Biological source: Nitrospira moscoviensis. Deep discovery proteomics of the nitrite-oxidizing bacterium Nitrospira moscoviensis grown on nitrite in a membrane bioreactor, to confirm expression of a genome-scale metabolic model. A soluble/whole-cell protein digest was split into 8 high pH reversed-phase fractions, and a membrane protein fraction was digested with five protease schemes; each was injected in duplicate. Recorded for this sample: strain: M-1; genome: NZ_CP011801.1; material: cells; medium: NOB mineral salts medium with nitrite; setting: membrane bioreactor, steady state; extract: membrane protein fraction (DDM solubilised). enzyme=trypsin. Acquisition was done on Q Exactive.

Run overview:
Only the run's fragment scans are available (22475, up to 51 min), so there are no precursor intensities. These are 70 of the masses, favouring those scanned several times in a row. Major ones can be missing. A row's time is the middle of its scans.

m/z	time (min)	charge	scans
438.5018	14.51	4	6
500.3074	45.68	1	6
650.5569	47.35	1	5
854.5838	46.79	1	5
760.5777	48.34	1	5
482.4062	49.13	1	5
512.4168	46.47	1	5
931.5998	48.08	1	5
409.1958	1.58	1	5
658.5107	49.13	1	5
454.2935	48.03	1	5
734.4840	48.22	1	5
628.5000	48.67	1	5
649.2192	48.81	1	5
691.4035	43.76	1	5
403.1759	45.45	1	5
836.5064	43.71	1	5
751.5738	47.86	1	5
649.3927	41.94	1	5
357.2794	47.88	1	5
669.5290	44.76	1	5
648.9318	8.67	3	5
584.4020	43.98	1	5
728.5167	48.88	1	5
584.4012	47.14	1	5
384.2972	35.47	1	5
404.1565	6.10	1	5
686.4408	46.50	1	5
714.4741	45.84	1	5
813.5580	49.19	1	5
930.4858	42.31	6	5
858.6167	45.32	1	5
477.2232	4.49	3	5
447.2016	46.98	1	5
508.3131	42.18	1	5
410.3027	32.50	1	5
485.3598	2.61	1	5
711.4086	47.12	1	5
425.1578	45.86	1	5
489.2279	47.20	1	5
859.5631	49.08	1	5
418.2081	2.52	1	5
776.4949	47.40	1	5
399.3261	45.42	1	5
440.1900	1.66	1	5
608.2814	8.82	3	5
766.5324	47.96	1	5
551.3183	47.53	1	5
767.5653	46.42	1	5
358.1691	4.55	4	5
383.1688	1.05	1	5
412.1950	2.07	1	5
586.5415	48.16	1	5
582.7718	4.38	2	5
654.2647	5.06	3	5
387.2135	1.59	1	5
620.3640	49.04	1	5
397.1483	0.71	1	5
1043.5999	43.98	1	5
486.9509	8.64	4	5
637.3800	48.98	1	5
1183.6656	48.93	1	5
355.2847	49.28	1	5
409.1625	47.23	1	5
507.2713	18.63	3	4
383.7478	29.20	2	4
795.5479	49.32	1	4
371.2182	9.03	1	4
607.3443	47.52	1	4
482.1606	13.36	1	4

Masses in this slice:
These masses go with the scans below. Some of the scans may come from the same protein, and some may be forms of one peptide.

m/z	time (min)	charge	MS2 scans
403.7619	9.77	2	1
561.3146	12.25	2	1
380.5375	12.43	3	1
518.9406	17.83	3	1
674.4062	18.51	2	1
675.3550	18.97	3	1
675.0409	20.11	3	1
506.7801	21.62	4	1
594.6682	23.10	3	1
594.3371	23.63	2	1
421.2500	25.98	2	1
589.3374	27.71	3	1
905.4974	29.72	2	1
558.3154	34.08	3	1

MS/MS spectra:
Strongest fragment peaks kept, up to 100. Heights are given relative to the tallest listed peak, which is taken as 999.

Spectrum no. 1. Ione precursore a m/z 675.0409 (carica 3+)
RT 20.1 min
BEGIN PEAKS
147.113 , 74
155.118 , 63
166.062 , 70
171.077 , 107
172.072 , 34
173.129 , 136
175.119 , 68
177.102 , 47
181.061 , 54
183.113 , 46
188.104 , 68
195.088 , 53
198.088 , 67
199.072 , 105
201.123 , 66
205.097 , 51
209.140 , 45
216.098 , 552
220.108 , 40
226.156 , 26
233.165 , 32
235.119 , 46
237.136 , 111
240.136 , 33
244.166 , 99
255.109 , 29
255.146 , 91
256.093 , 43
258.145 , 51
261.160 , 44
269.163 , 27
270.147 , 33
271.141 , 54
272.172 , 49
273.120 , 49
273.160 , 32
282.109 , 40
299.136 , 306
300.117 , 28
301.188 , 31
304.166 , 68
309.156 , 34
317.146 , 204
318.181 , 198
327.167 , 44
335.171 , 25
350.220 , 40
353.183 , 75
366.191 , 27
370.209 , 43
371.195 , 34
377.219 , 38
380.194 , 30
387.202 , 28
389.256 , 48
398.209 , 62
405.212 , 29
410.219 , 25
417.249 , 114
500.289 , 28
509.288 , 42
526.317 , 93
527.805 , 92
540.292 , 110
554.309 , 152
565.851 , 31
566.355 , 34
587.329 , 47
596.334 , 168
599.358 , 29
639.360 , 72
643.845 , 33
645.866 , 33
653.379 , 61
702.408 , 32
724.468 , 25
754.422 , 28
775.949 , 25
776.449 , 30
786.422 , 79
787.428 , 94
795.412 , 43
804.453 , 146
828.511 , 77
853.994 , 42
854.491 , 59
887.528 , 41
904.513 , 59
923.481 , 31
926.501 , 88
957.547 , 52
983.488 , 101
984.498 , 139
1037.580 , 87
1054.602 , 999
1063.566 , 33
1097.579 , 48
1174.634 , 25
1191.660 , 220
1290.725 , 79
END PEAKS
Matched peaks:
147.113 y1
244.166 y4^2
828.511 y7
957.547 y8
1054.602 y9
527.805 y9^2
1191.660 y10
596.334 y10^2
1290.725 y11
645.866 y11^2
702.408 y12^2
775.949 y13^2
804.453 y14^2
853.994 y15^2
904.513 y16^2
216.098 b2
317.146 b3
1037.580 y9-17
1174.634 y10-17
587.329 y10-18^2
198.088 b2-18
199.072 b2-17
299.136 b3-18
300.117 b3-17
398.209 b4-18
188.104 a2
173.129 int(TV-28)
177.102 int(GF-28)
183.113 int(TV-18)
201.123 int(TV)
205.097 int(GF)
209.140 int(VH-28)
233.165 int(FI-28)
235.119 int(HP)
237.136 int(VH)
240.136 int(TVG-18)
258.145 int(TVG)
261.160 int(FI)
304.166 int(VGF)
318.181 int(GFI)
350.220 int(IVH)
405.212 int(TVGF)
417.249 int(VGFI)
776.449 y13^2 isotope
854.491 y15^2 isotope
Assignment: TNTVGFIVHPEANRVQIK [99%]
From: Large ribosomal subunit protein uL23 (rplW, A0A0K2G9I7)

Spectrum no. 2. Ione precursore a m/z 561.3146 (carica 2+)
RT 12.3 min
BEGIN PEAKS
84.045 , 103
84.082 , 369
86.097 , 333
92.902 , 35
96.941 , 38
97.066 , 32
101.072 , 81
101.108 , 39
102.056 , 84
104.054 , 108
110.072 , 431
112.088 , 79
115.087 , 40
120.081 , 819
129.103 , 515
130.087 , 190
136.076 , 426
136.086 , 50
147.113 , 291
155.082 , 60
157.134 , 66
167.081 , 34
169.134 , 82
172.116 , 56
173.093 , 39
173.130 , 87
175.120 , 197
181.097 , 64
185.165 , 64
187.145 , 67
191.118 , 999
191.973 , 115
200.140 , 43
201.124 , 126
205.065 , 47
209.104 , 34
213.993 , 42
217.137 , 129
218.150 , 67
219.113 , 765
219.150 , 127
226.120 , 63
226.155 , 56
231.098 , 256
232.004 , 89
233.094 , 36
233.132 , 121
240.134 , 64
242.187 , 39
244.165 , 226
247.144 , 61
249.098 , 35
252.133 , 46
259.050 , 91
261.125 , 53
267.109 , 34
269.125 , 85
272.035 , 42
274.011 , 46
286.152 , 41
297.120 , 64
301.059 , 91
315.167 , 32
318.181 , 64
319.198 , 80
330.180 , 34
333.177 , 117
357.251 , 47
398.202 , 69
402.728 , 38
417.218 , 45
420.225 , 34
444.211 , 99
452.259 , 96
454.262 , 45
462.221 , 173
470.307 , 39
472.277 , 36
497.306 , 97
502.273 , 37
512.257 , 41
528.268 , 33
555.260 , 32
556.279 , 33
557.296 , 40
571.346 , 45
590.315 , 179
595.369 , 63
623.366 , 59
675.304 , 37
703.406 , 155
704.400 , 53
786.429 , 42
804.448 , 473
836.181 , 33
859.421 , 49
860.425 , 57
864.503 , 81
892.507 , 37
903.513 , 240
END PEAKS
Matched peaks:
147.113 y1
333.177 y3
462.221 y4
590.315 y5
703.406 y6
804.448 y7
402.728 y7^2
903.513 y8
452.259 y8^2
219.113 b2
318.181 b3
129.103 y1-18
130.087 y1-17
315.167 y3-18
444.211 y4-18
786.429 y7-18
191.118 a2
173.130 int(VT-28)
201.124 int(VT)
219.150 int(FV-28)
242.187 int(LK)
247.144 int(FV)
472.277 int(TLKE)
84.045 imm(E-18)
84.082 imm(K-17)
86.097 imm(L/I)
101.108 imm(K)
102.056 imm(E)
120.081 imm(F)
Assignment: AFVTLKEGEK [99%]
From: Large ribosomal subunit protein uL23 (rplW, A0A0K2G9I7)

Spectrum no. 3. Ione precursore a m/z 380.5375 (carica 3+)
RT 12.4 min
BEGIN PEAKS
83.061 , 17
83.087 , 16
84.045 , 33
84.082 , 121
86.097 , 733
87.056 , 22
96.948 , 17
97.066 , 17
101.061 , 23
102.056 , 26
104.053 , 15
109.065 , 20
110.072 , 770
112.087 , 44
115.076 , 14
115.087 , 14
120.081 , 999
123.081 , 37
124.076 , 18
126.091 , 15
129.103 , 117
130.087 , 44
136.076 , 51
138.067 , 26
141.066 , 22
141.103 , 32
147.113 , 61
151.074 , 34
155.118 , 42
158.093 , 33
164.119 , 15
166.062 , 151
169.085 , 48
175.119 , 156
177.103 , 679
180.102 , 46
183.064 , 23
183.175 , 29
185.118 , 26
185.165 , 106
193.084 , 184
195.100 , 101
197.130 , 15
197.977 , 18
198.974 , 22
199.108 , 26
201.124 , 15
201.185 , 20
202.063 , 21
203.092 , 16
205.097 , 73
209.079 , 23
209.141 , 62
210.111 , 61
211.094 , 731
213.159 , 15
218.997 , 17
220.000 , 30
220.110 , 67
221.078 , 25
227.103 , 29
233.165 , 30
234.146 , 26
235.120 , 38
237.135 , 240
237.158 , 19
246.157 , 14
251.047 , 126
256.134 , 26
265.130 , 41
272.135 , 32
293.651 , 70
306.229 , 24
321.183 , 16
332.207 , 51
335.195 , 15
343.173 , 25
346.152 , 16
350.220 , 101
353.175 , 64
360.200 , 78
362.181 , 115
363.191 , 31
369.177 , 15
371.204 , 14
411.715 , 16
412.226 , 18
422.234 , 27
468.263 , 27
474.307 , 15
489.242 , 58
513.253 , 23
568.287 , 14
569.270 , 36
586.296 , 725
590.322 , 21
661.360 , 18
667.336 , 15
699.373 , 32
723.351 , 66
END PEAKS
Matched peaks:
175.119 y1
360.200 y3
489.242 y4
586.296 y5
293.651 y5^2
723.351 y6
362.181 y6^2
411.715 y7^2
205.097 b2
158.093 y1-17
272.135 y2-17
343.173 y3-17
568.287 y5-18
569.270 y5-17
353.175 y6-18^2
177.103 a2
185.165 int(IV-28)
199.108 int(PE-28)
209.141 int(VH-28)
213.159 int(IV)
227.103 int(PE)
235.120 int(HP)
237.135 int(VH)
350.220 int(IVH)
84.045 imm(E-18)
86.097 imm(L/I)
87.056 imm(N)
102.056 imm(E)
110.072 imm(H)
112.087 imm(R-17)
120.081 imm(F)
Assignment: GFIVHPEANR [99%]
From: Large ribosomal subunit protein uL23 (rplW, A0A0K2G9I7)

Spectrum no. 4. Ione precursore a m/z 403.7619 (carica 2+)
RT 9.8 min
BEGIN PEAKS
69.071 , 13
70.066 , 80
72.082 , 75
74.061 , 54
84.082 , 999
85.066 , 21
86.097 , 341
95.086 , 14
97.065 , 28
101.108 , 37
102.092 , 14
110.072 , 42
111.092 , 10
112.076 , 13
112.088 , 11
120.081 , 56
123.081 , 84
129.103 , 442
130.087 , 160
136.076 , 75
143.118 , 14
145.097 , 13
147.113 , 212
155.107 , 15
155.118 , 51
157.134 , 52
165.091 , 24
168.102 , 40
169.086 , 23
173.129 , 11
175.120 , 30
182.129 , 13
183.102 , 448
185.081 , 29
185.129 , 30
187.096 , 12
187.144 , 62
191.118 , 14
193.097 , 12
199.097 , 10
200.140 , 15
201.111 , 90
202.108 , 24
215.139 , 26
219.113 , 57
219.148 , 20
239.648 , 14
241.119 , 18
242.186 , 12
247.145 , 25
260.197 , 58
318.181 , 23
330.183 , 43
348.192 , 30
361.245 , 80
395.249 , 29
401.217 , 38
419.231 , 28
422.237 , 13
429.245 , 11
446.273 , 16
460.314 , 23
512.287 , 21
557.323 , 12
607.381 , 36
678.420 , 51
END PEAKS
Matched peaks:
147.113 y1
260.197 y2
361.245 y3
460.314 y4
607.381 y5
678.420 y6
200.140 b2
446.273 b4
129.103 y1-18
130.087 y1-17
242.186 y2-18
182.129 b2-18
330.183 b3-17
101.108 a1
395.249 prec-17^2
318.181 int(AFV)
348.192 int(FVT)
419.231 int(AFVT)
72.082 imm(V)
74.061 imm(T)
84.082 imm(K-17)
86.097 imm(L/I)
120.081 imm(F)
Assignment: KAFVTLK [99%]
From: Large ribosomal subunit protein uL23 (rplW, A0A0K2G9I7)

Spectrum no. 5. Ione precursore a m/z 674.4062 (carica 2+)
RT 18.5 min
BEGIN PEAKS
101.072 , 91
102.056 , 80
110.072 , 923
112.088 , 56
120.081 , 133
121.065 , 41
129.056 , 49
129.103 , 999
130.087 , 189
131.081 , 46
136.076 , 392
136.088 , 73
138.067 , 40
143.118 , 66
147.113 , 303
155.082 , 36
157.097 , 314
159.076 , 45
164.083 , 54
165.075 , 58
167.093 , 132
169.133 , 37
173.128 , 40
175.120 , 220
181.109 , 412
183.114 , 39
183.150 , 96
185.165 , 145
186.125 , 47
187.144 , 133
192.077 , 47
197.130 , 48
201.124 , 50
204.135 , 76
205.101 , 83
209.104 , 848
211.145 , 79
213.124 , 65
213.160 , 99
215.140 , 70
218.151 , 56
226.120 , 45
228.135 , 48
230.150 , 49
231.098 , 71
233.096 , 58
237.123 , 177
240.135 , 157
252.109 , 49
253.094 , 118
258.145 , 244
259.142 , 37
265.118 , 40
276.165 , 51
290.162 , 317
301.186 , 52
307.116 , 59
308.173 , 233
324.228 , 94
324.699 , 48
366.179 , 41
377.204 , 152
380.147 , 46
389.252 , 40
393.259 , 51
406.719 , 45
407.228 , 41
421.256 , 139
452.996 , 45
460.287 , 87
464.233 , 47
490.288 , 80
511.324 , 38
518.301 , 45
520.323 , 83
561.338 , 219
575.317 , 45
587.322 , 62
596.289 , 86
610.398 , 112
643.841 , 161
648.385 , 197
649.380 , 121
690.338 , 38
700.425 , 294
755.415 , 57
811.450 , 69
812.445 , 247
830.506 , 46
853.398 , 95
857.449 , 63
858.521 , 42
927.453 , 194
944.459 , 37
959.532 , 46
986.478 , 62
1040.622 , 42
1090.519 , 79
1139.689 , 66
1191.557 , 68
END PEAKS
Matched peaks:
147.113 y1
377.204 y3
490.288 y4
700.425 y6
209.104 b2
308.173 b3
421.256 b4
520.323 b5
648.385 b6
324.699 b6^2
858.521 b8
129.103 y1-18
130.087 y1-17
258.145 y2-18
811.450 y7-17
290.162 b3-18
181.109 a2
393.259 a4
324.228 int(PLL)
101.072 imm(Q)
102.056 imm(E)
110.072 imm(H)
Assignment: HAVLVQPLLTEK [99%]
From: Large ribosomal subunit protein uL23 (rplW, A0A0K2G9I7)

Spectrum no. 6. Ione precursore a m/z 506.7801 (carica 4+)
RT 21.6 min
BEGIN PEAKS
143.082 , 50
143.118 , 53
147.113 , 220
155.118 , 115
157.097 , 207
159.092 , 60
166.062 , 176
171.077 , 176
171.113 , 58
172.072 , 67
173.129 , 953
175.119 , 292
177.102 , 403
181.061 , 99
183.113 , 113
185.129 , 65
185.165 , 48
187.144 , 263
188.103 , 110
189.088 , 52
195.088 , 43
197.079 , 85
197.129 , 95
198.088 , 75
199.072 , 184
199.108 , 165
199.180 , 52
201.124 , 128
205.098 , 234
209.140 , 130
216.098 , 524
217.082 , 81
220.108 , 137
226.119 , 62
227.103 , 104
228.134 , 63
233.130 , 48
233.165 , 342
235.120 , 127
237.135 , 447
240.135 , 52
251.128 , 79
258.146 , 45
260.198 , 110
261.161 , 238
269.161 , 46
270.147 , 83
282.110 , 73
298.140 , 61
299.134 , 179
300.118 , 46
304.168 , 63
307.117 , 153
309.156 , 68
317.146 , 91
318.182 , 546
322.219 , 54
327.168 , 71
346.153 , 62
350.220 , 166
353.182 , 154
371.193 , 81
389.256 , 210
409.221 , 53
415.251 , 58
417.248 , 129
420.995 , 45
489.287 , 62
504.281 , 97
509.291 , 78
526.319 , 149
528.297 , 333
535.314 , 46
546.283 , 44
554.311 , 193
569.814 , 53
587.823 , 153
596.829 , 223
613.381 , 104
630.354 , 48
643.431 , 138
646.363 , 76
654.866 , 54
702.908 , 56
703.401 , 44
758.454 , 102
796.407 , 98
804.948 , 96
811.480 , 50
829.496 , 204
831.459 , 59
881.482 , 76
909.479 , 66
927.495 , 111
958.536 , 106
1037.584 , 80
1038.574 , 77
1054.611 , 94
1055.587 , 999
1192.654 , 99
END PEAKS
Relative to scan 1, this peptide measures about 0.99 Da heavier. Recurring here: scan 1's b2, b3 and y1. Moved by the same mass, divided by the ion's charge: that scan's y7 to 829.496, y8 to 958.536, y9 to 1055.587, y9^2 to 528.297, y10 to 1192.654.
Matched peaks:
147.113 y1
260.198 y2
643.431 y5
322.219 y5^2
758.454 y6
829.496 y7
415.251 y7^2
958.536 y8
1055.587 y9
528.297 y9^2
1192.654 y10
596.829 y10^2
646.363 y11^2
702.908 y12^2
804.948 y14^2
216.098 b2
317.146 b3
546.283 b15^3
1037.584 y9-18
1038.574 y9-17
587.823 y10-18^2
198.088 b2-18
199.072 b2-17
299.134 b3-18
300.118 b3-17
188.103 a2
240.135 int(TVG-18)
258.146 int(TVG)
298.140 int(PEA)
304.168 int(VGF)
318.182 int(GFI)
350.220 int(IVH)
417.248 int(VGFI)
Assignment: TNTVGFIVHPEAN[+0.9840]RVQIK [98%]
From: Large ribosomal subunit protein uL23 (rplW, A0A0K2G9I7)

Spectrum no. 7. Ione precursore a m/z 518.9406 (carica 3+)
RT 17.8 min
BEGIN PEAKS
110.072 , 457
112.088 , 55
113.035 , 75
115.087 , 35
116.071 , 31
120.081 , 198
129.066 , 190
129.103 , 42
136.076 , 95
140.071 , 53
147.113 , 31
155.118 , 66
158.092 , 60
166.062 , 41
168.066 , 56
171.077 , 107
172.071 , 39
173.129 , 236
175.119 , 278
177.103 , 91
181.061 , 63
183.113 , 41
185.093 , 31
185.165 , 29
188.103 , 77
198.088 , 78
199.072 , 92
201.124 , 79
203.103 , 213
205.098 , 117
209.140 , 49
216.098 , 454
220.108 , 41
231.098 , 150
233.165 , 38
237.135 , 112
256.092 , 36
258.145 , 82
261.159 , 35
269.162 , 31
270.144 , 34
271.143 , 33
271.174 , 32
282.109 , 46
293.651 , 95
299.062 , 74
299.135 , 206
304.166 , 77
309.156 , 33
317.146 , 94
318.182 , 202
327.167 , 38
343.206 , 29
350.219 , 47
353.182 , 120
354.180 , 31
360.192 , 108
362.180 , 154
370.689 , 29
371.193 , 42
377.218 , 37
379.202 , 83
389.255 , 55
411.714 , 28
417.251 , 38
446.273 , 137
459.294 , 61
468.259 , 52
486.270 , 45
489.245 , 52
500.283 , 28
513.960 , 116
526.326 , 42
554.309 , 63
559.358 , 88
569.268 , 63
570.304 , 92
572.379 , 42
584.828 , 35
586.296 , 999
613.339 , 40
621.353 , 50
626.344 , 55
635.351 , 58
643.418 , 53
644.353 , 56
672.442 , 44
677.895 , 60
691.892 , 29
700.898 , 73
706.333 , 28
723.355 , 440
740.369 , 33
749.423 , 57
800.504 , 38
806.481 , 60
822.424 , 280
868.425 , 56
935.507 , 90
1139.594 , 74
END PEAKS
Compared with scan 3, this peptide measures about 415.21 Da heavier. Recurring here: scan 3's y1, y4, y5, y5^2, y6, y6^2 and y7^2.
Matched peaks:
175.119 y1
489.245 y4
586.296 y5
293.651 y5^2
723.355 y6
362.180 y6^2
822.424 y7
411.714 y7^2
935.507 y8
468.259 y8^2
1139.594 y10
570.304 y10^2
216.098 b2
317.146 b3
158.092 y1-17
569.268 y5-17
706.333 y6-17
198.088 b2-18
199.072 b2-17
299.135 b3-18
188.103 a2
173.129 int(TV-28)
177.103 int(GF-28)
183.113 int(TV-18)
201.124 int(TV)
205.098 int(GF)
209.140 int(VH-28)
233.165 int(FI-28)
237.135 int(VH)
258.145 int(TVG)
261.159 int(FI)
304.166 int(VGF)
318.182 int(GFI)
350.219 int(IVH)
417.251 int(VGFI)
110.072 imm(H)
112.088 imm(R-17)
120.081 imm(F)
Assignment: TNTVGFIVHPEANR [99%]
From: Large ribosomal subunit protein uL23 (rplW, A0A0K2G9I7)
Further peaks fit a co-eluting peptide: RLSERDQLIGTLR/3 at m/z 519.64, with y4 446.273, b4 486.270, y5 559.358, y6 672.442, y7 800.504

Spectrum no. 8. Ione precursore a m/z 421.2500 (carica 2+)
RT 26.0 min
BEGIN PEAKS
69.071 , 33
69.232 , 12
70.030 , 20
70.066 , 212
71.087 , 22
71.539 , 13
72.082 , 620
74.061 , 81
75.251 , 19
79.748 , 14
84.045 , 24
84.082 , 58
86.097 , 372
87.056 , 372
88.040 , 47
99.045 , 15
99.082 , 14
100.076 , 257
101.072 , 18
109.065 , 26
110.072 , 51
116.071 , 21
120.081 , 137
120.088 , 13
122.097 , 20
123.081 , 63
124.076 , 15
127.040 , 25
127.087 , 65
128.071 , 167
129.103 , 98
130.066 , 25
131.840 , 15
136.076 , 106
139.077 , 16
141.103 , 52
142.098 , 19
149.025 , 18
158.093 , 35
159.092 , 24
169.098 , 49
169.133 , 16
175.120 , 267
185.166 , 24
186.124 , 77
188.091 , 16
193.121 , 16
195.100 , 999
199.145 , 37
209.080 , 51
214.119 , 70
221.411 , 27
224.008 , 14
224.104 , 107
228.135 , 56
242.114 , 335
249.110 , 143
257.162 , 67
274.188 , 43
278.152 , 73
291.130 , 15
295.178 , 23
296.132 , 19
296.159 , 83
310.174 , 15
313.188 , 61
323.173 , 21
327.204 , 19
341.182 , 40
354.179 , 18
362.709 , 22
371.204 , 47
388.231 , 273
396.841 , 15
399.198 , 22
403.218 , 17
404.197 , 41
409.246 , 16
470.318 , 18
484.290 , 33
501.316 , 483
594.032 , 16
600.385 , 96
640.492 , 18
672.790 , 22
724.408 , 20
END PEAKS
Matched peaks:
175.120 y1
274.188 y2
388.231 y3
501.316 y4
600.385 y5
128.071 b1
242.114 b2
341.182 b3
158.093 y1-17
257.162 y2-17
371.204 y3-17
484.290 y4-17
224.104 b2-18
323.173 b3-18
100.076 a1
214.119 a2
313.188 a3
228.135 int(LN)
327.204 int(NVL)
72.082 imm(V)
86.097 imm(L/I)
87.056 imm(N)
Assignment: [+27.9949]-VNVLNVR [90%]
From: Large ribosomal subunit protein uL23 (rplW, A0A0K2G9I7)

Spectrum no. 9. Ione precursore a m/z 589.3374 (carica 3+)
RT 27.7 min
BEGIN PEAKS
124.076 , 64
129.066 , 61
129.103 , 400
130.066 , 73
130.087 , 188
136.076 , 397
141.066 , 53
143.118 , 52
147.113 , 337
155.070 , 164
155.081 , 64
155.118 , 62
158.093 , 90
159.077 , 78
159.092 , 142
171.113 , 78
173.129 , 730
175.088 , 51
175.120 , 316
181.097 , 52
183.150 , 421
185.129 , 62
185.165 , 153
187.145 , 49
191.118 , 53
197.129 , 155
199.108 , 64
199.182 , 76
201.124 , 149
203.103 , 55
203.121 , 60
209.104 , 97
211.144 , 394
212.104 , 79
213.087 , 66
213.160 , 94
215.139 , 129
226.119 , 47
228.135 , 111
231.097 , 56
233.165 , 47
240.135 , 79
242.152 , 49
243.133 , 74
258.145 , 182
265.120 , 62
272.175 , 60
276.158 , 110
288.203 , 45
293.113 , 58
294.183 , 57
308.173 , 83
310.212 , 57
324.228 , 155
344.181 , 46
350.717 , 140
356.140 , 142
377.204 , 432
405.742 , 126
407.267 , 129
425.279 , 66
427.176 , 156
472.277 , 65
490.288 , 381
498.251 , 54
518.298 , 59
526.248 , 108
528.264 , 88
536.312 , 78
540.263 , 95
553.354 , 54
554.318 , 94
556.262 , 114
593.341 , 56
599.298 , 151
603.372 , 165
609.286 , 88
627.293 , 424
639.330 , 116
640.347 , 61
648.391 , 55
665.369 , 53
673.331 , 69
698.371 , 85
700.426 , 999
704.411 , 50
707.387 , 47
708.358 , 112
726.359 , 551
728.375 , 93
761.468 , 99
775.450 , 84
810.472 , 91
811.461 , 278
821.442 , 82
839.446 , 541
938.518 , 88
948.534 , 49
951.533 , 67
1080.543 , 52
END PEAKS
Compared with scan 5, the neutral mass is about 418.19 Da heavier. Shared peaks include scan 5's y1, y3, y4 and y6. Moved by the same mass: that scan's b2 to 627.293 (b6 here), b3 to 726.359 (b7 here), b4 to 839.446 (b8 here), b5 to 938.518 (b9 here).
Matched peaks:
147.113 y1
276.158 y2
377.204 y3
490.288 y4
603.372 y5
700.426 y6
350.717 y6^2
201.124 b2
556.262 b5
627.293 b6
726.359 b7
839.446 b8
938.518 b9
129.103 y1-18
130.087 y1-17
258.145 y2-18
472.277 y4-18
810.472 y7-18
811.461 y7-17
405.742 y7-18^2
609.286 b6-18
708.358 b7-18
821.442 b8-18
173.129 a2
528.264 a5
599.298 a6
698.371 a7
143.118 int(AV-28)
171.113 int(AV)
183.150 int(PL-28)
185.165 int(VL-28)
187.145 int(LT-28)
197.129 int(LT-18)
203.103 int(TE-28)
209.104 int(HA)
211.144 int(PL)
213.087 int(TE-18)
213.160 int(VL)
215.139 int(LT)
226.119 int(QP)
228.135 int(VQ)
231.097 int(TE)
308.173 int(HAV)
324.228 int(PLL)
344.181 int(LTE)
356.140 int(SMH)
425.279 int(PLLT)
427.176 int(SMHA)
554.318 int(PLLTE)
Assignment: SLSMHAVLVQPLLTEK [99%]
From: Large ribosomal subunit protein uL23 (rplW, A0A0K2G9I7)

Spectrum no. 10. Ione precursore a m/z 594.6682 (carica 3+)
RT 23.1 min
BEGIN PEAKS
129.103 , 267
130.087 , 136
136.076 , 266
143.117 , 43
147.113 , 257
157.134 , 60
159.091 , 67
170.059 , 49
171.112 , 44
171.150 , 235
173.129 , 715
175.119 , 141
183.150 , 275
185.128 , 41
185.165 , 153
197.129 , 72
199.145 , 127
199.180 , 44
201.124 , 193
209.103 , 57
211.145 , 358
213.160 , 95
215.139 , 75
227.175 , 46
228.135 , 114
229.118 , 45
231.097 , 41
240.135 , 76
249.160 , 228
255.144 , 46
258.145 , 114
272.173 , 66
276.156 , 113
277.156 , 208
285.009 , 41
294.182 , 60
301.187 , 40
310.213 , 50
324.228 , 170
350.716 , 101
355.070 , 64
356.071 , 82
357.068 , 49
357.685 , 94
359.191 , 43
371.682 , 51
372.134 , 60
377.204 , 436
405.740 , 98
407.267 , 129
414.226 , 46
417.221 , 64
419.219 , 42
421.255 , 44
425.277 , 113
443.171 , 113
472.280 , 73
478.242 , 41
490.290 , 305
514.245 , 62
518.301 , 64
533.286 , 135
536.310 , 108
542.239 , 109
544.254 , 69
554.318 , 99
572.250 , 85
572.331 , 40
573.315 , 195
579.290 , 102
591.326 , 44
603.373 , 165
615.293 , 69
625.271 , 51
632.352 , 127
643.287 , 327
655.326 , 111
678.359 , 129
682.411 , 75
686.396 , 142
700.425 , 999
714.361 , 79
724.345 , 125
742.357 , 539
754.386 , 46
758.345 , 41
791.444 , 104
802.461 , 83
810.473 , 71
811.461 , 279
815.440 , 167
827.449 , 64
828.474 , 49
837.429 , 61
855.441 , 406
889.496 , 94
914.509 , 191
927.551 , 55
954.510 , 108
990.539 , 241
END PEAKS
Relative to scan 9, this peptide measures about 15.99 Da heavier. Shared peaks include scan 9's b2, y1, y2, y3, y4, y5, y6 and y6^2. Moved by the same mass: that scan's b5 to 572.250, b6 to 643.287, b7 to 742.357, b8 to 855.441, b9 to 954.510.
Matched peaks:
147.113 y1
276.156 y2
377.204 y3
490.290 y4
603.373 y5
700.425 y6
350.716 y6^2
927.551 y8
791.444 y14^2
201.124 b2
572.250 b5
643.287 b6
742.357 b7
371.682 b7^2
855.441 b8
954.510 b9
129.103 y1-18
130.087 y1-17
258.145 y2-18
359.191 y3-18
472.280 y4-18
682.411 y6-18
810.473 y7-18
811.461 y7-17
405.740 y7-18^2
579.290 b6-64
678.359 b7-64
724.345 b7-18
837.429 b8-18
419.219 b8-18^2
173.129 a2
544.254 a5
615.293 a6
714.361 a7
827.449 a8
143.117 int(AV-28)
171.112 int(AV)
183.150 int(PL-28)
185.165 int(VL-28)
197.129 int(LT-18)
199.180 int(LL-28)
209.103 int(HA)
211.145 int(PL)
213.160 int(VL)
215.139 int(LT)
227.175 int(LL)
228.135 int(VQ)
231.097 int(TE)
324.228 int(PLL)
372.134 int(SM[+15.9949]H)
421.255 int(HAVL)
425.277 int(PLLT)
443.171 int(SM[+15.9949]HA)
554.318 int(PLLTE)
Assignment: SLSM[+15.9949]HAVLVQPLLTEK [99%]
From: Large ribosomal subunit protein uL23 (rplW, A0A0K2G9I7)

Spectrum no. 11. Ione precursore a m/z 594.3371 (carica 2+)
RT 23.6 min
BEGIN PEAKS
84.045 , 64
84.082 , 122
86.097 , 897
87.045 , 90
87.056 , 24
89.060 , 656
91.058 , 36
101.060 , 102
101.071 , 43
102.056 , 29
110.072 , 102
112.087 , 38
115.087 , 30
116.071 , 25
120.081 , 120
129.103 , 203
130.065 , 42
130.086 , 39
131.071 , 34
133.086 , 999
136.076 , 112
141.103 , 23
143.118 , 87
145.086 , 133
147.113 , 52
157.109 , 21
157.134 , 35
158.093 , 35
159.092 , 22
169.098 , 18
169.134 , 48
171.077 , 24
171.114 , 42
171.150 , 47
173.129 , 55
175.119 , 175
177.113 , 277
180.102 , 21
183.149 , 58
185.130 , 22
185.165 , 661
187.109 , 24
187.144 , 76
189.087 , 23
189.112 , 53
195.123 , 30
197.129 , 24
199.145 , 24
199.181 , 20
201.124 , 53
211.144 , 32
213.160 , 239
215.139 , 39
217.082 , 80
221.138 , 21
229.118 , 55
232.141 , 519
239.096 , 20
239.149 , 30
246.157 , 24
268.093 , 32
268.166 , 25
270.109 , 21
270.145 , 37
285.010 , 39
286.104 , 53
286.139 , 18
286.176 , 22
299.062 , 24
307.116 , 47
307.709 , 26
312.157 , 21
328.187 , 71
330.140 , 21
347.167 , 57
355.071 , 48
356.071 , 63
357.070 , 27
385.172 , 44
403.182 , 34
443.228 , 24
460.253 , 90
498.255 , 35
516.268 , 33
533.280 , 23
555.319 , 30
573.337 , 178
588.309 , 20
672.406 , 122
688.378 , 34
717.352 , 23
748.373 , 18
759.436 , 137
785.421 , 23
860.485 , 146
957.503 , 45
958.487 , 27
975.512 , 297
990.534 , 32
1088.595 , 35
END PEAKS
Matched peaks:
175.119 y1
232.141 y2
347.167 y3
460.253 y4
573.337 y5
672.406 y6
759.436 y7
860.485 y8
975.512 y9
1088.595 y10
213.160 b2
328.187 b3
516.268 b5
157.109 y1-18
158.093 y1-17
330.140 y3-17
443.228 y4-17
957.503 y9-18
958.487 y9-17
498.255 b5-18
185.165 a2
169.098 int(SV-18)
171.077 int(TS-18)
187.109 int(SV)
189.087 int(TS)
201.124 int(LD-28)
217.082 int(DT)
229.118 int(LD)
286.139 int(IDG)
403.182 int(DTSV)
86.097 imm(L/I)
112.087 imm(R-17)
Assignment: VLDTSVIIDGR [99%]
From: TRAM domain-containing protein (NITMOv2_3471, A0A0K2GFY0)

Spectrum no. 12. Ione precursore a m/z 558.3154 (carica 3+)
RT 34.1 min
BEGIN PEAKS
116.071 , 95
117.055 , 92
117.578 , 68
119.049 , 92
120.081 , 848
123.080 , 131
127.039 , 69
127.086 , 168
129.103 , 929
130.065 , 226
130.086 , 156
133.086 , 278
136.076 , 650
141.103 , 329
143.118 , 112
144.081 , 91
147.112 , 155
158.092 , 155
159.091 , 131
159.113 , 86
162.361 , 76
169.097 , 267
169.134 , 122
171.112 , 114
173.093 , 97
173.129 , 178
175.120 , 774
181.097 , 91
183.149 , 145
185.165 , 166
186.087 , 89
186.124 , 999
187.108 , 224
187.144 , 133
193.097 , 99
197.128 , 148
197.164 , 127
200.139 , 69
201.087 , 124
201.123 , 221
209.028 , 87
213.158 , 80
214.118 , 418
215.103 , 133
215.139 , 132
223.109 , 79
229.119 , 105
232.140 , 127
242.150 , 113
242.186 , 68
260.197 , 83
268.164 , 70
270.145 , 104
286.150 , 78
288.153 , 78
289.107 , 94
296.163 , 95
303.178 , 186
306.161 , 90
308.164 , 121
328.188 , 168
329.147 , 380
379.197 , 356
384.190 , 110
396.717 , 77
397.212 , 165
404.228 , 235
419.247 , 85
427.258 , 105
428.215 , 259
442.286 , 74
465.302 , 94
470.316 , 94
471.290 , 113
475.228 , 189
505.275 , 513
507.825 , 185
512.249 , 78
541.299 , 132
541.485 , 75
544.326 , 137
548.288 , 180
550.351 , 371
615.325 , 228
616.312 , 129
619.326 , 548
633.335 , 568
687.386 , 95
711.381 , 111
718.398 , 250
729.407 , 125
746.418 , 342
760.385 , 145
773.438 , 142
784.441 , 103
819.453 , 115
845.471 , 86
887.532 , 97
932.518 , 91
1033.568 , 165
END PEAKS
Matched peaks:
175.120 y1
232.140 y2
303.178 y3
404.228 y4
505.275 y5
633.335 y6
746.418 y7
932.518 y9
1033.568 y10
214.118 b2
329.147 b3
428.215 b4
541.299 b5
158.092 y1-17
286.150 y3-17
615.325 y6-18
616.312 y6-17
308.164 y6-18^2
186.124 a2
328.188 int(DVI)
427.258 int(VDVI)
Assignment: NVDVIVTSVLQTTAGR [99%]
From: TRAM domain-containing protein (NITMOv2_3471, A0A0K2GFY0)

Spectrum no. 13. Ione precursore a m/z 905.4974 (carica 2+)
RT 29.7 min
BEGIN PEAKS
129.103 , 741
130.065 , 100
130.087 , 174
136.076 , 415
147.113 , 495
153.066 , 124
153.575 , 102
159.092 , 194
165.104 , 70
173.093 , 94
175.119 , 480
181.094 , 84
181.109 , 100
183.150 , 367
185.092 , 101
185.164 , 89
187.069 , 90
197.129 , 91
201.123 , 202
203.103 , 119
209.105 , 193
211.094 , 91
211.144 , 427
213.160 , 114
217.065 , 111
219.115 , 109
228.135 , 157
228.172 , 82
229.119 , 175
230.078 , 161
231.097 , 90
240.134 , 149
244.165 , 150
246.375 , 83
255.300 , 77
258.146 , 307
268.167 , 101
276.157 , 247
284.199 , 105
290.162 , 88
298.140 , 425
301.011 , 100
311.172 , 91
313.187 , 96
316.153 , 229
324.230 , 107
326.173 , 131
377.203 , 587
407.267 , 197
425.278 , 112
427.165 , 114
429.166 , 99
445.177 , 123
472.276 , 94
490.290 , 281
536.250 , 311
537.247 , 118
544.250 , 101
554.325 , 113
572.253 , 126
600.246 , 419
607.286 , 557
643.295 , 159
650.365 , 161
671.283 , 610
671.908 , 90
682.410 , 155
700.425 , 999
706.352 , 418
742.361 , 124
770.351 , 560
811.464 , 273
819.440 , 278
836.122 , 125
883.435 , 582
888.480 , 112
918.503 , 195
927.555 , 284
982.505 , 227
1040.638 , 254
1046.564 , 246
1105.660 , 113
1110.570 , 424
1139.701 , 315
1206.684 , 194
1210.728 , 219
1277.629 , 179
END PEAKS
Against scan 10, this peptide measures about 28.00 Da heavier. Recurring here: that scan's y1, y2, y3, y4, y6 and y8. Moved by the same mass: that scan's b2 to 229.119, b5 to 600.246, b6 to 671.283, b7 to 770.351, b8 to 883.435.
Matched peaks:
147.113 y1
276.157 y2
377.203 y3
490.290 y4
700.425 y6
927.555 y8
1040.638 y9
1139.701 y10
229.119 b2
316.153 b3
600.246 b5
671.283 b6
770.351 b7
883.435 b8
982.505 b9
1110.570 b10
129.103 y1-18
130.087 y1-17
258.146 y2-18
472.276 y4-18
682.410 y6-18
811.464 y7-17
298.140 b3-18
445.177 b4-18
536.250 b5-64
607.286 b6-64
706.352 b7-64
819.440 b8-64
918.503 b9-64
1046.564 b10-64
201.123 a2
572.253 a5
742.361 a7
181.109 int(HA-28)
183.150 int(PL-28)
185.164 int(VL-28)
203.103 int(TE-28)
209.105 int(HA)
211.144 int(PL)
213.160 int(VL)
228.135 int(VQ)
231.097 int(TE)
284.199 int(AVL)
324.230 int(PLL)
425.278 int(PLLT)
Assignment: [+27.9949]-SLSM[+15.9949]HAVLVQPLLTEK [85%]
From: Large ribosomal subunit protein uL23 (rplW, A0A0K2G9I7)

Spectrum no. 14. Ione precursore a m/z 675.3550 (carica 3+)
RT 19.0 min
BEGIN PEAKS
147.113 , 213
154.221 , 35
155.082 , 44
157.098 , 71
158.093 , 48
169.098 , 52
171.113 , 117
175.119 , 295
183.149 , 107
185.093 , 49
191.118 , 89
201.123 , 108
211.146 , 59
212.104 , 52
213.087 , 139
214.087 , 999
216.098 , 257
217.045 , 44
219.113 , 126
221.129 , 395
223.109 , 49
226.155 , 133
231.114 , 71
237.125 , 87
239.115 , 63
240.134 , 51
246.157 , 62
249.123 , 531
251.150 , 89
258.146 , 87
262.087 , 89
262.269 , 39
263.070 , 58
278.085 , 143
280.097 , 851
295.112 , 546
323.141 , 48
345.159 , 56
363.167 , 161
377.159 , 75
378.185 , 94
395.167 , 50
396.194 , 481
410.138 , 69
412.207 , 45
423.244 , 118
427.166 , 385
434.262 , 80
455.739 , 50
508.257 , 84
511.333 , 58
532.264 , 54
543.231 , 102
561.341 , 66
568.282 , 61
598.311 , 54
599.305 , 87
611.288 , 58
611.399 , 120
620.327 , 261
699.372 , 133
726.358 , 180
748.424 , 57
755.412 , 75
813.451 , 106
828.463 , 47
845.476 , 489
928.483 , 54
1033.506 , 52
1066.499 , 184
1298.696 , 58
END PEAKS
Matched peaks:
147.113 y1
434.262 y4
620.327 y6
748.424 y7
845.476 y8
423.244 y8^2
1298.696 y13
219.113 b2
726.358 b6
412.207 b7^2
1066.499 b10
191.118 a2
Assignment: FALHEQPDAGLPKGESSLK [99%]
From: TRAM domain-containing protein (NITMOv2_3471, A0A0K2GFY0)

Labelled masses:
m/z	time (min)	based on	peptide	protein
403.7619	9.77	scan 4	KAFVTLK	rplW
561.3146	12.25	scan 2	AFVTLKEGEK	rplW
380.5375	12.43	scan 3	GFIVHPEANR	rplW
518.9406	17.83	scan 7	TNTVGFIVHPEANR	rplW
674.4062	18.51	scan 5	HAVLVQPLLTEK	rplW
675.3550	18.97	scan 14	FALHEQPDAGLPKGESSLK	TRAM domain-containing protein (A0A0K2GFY0)
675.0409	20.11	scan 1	TNTVGFIVHPEANRVQIK	rplW
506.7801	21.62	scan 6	TNTVGFIVHPEAN[+0.9840]RVQIK	rplW
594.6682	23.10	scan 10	SLSM[+15.9949]HAVLVQPLLTEK	rplW
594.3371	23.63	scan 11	VLDTSVIIDGR	TRAM domain-containing protein (A0A0K2GFY0)
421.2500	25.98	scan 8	[+27.9949]-VNVLNVR	rplW
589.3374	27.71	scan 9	SLSMHAVLVQPLLTEK	rplW
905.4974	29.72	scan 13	[+27.9949]-SLSM[+15.9949]HAVLVQPLLTEK	rplW
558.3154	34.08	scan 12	NVDVIVTSVLQTTAGR	TRAM domain-containing protein (A0A0K2GFY0)

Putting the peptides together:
- Scans 1, 2, 3, 4, 5, 6, 7, 8, 9, 10 and 13: 8 peptides of Large ribosomal subunit protein uL23 (rplW, A0A0K2G9I7). These scans cover residues 2-17, 25-42, 56-62 and 80-90 of its 97 residues.
- Scans 11, 12 and 14: 3 peptides of TRAM domain-containing protein (NITMOv2_3471, A0A0K2GFY0). These scans cover residues 118-147 and 306-321 of its 341 residues.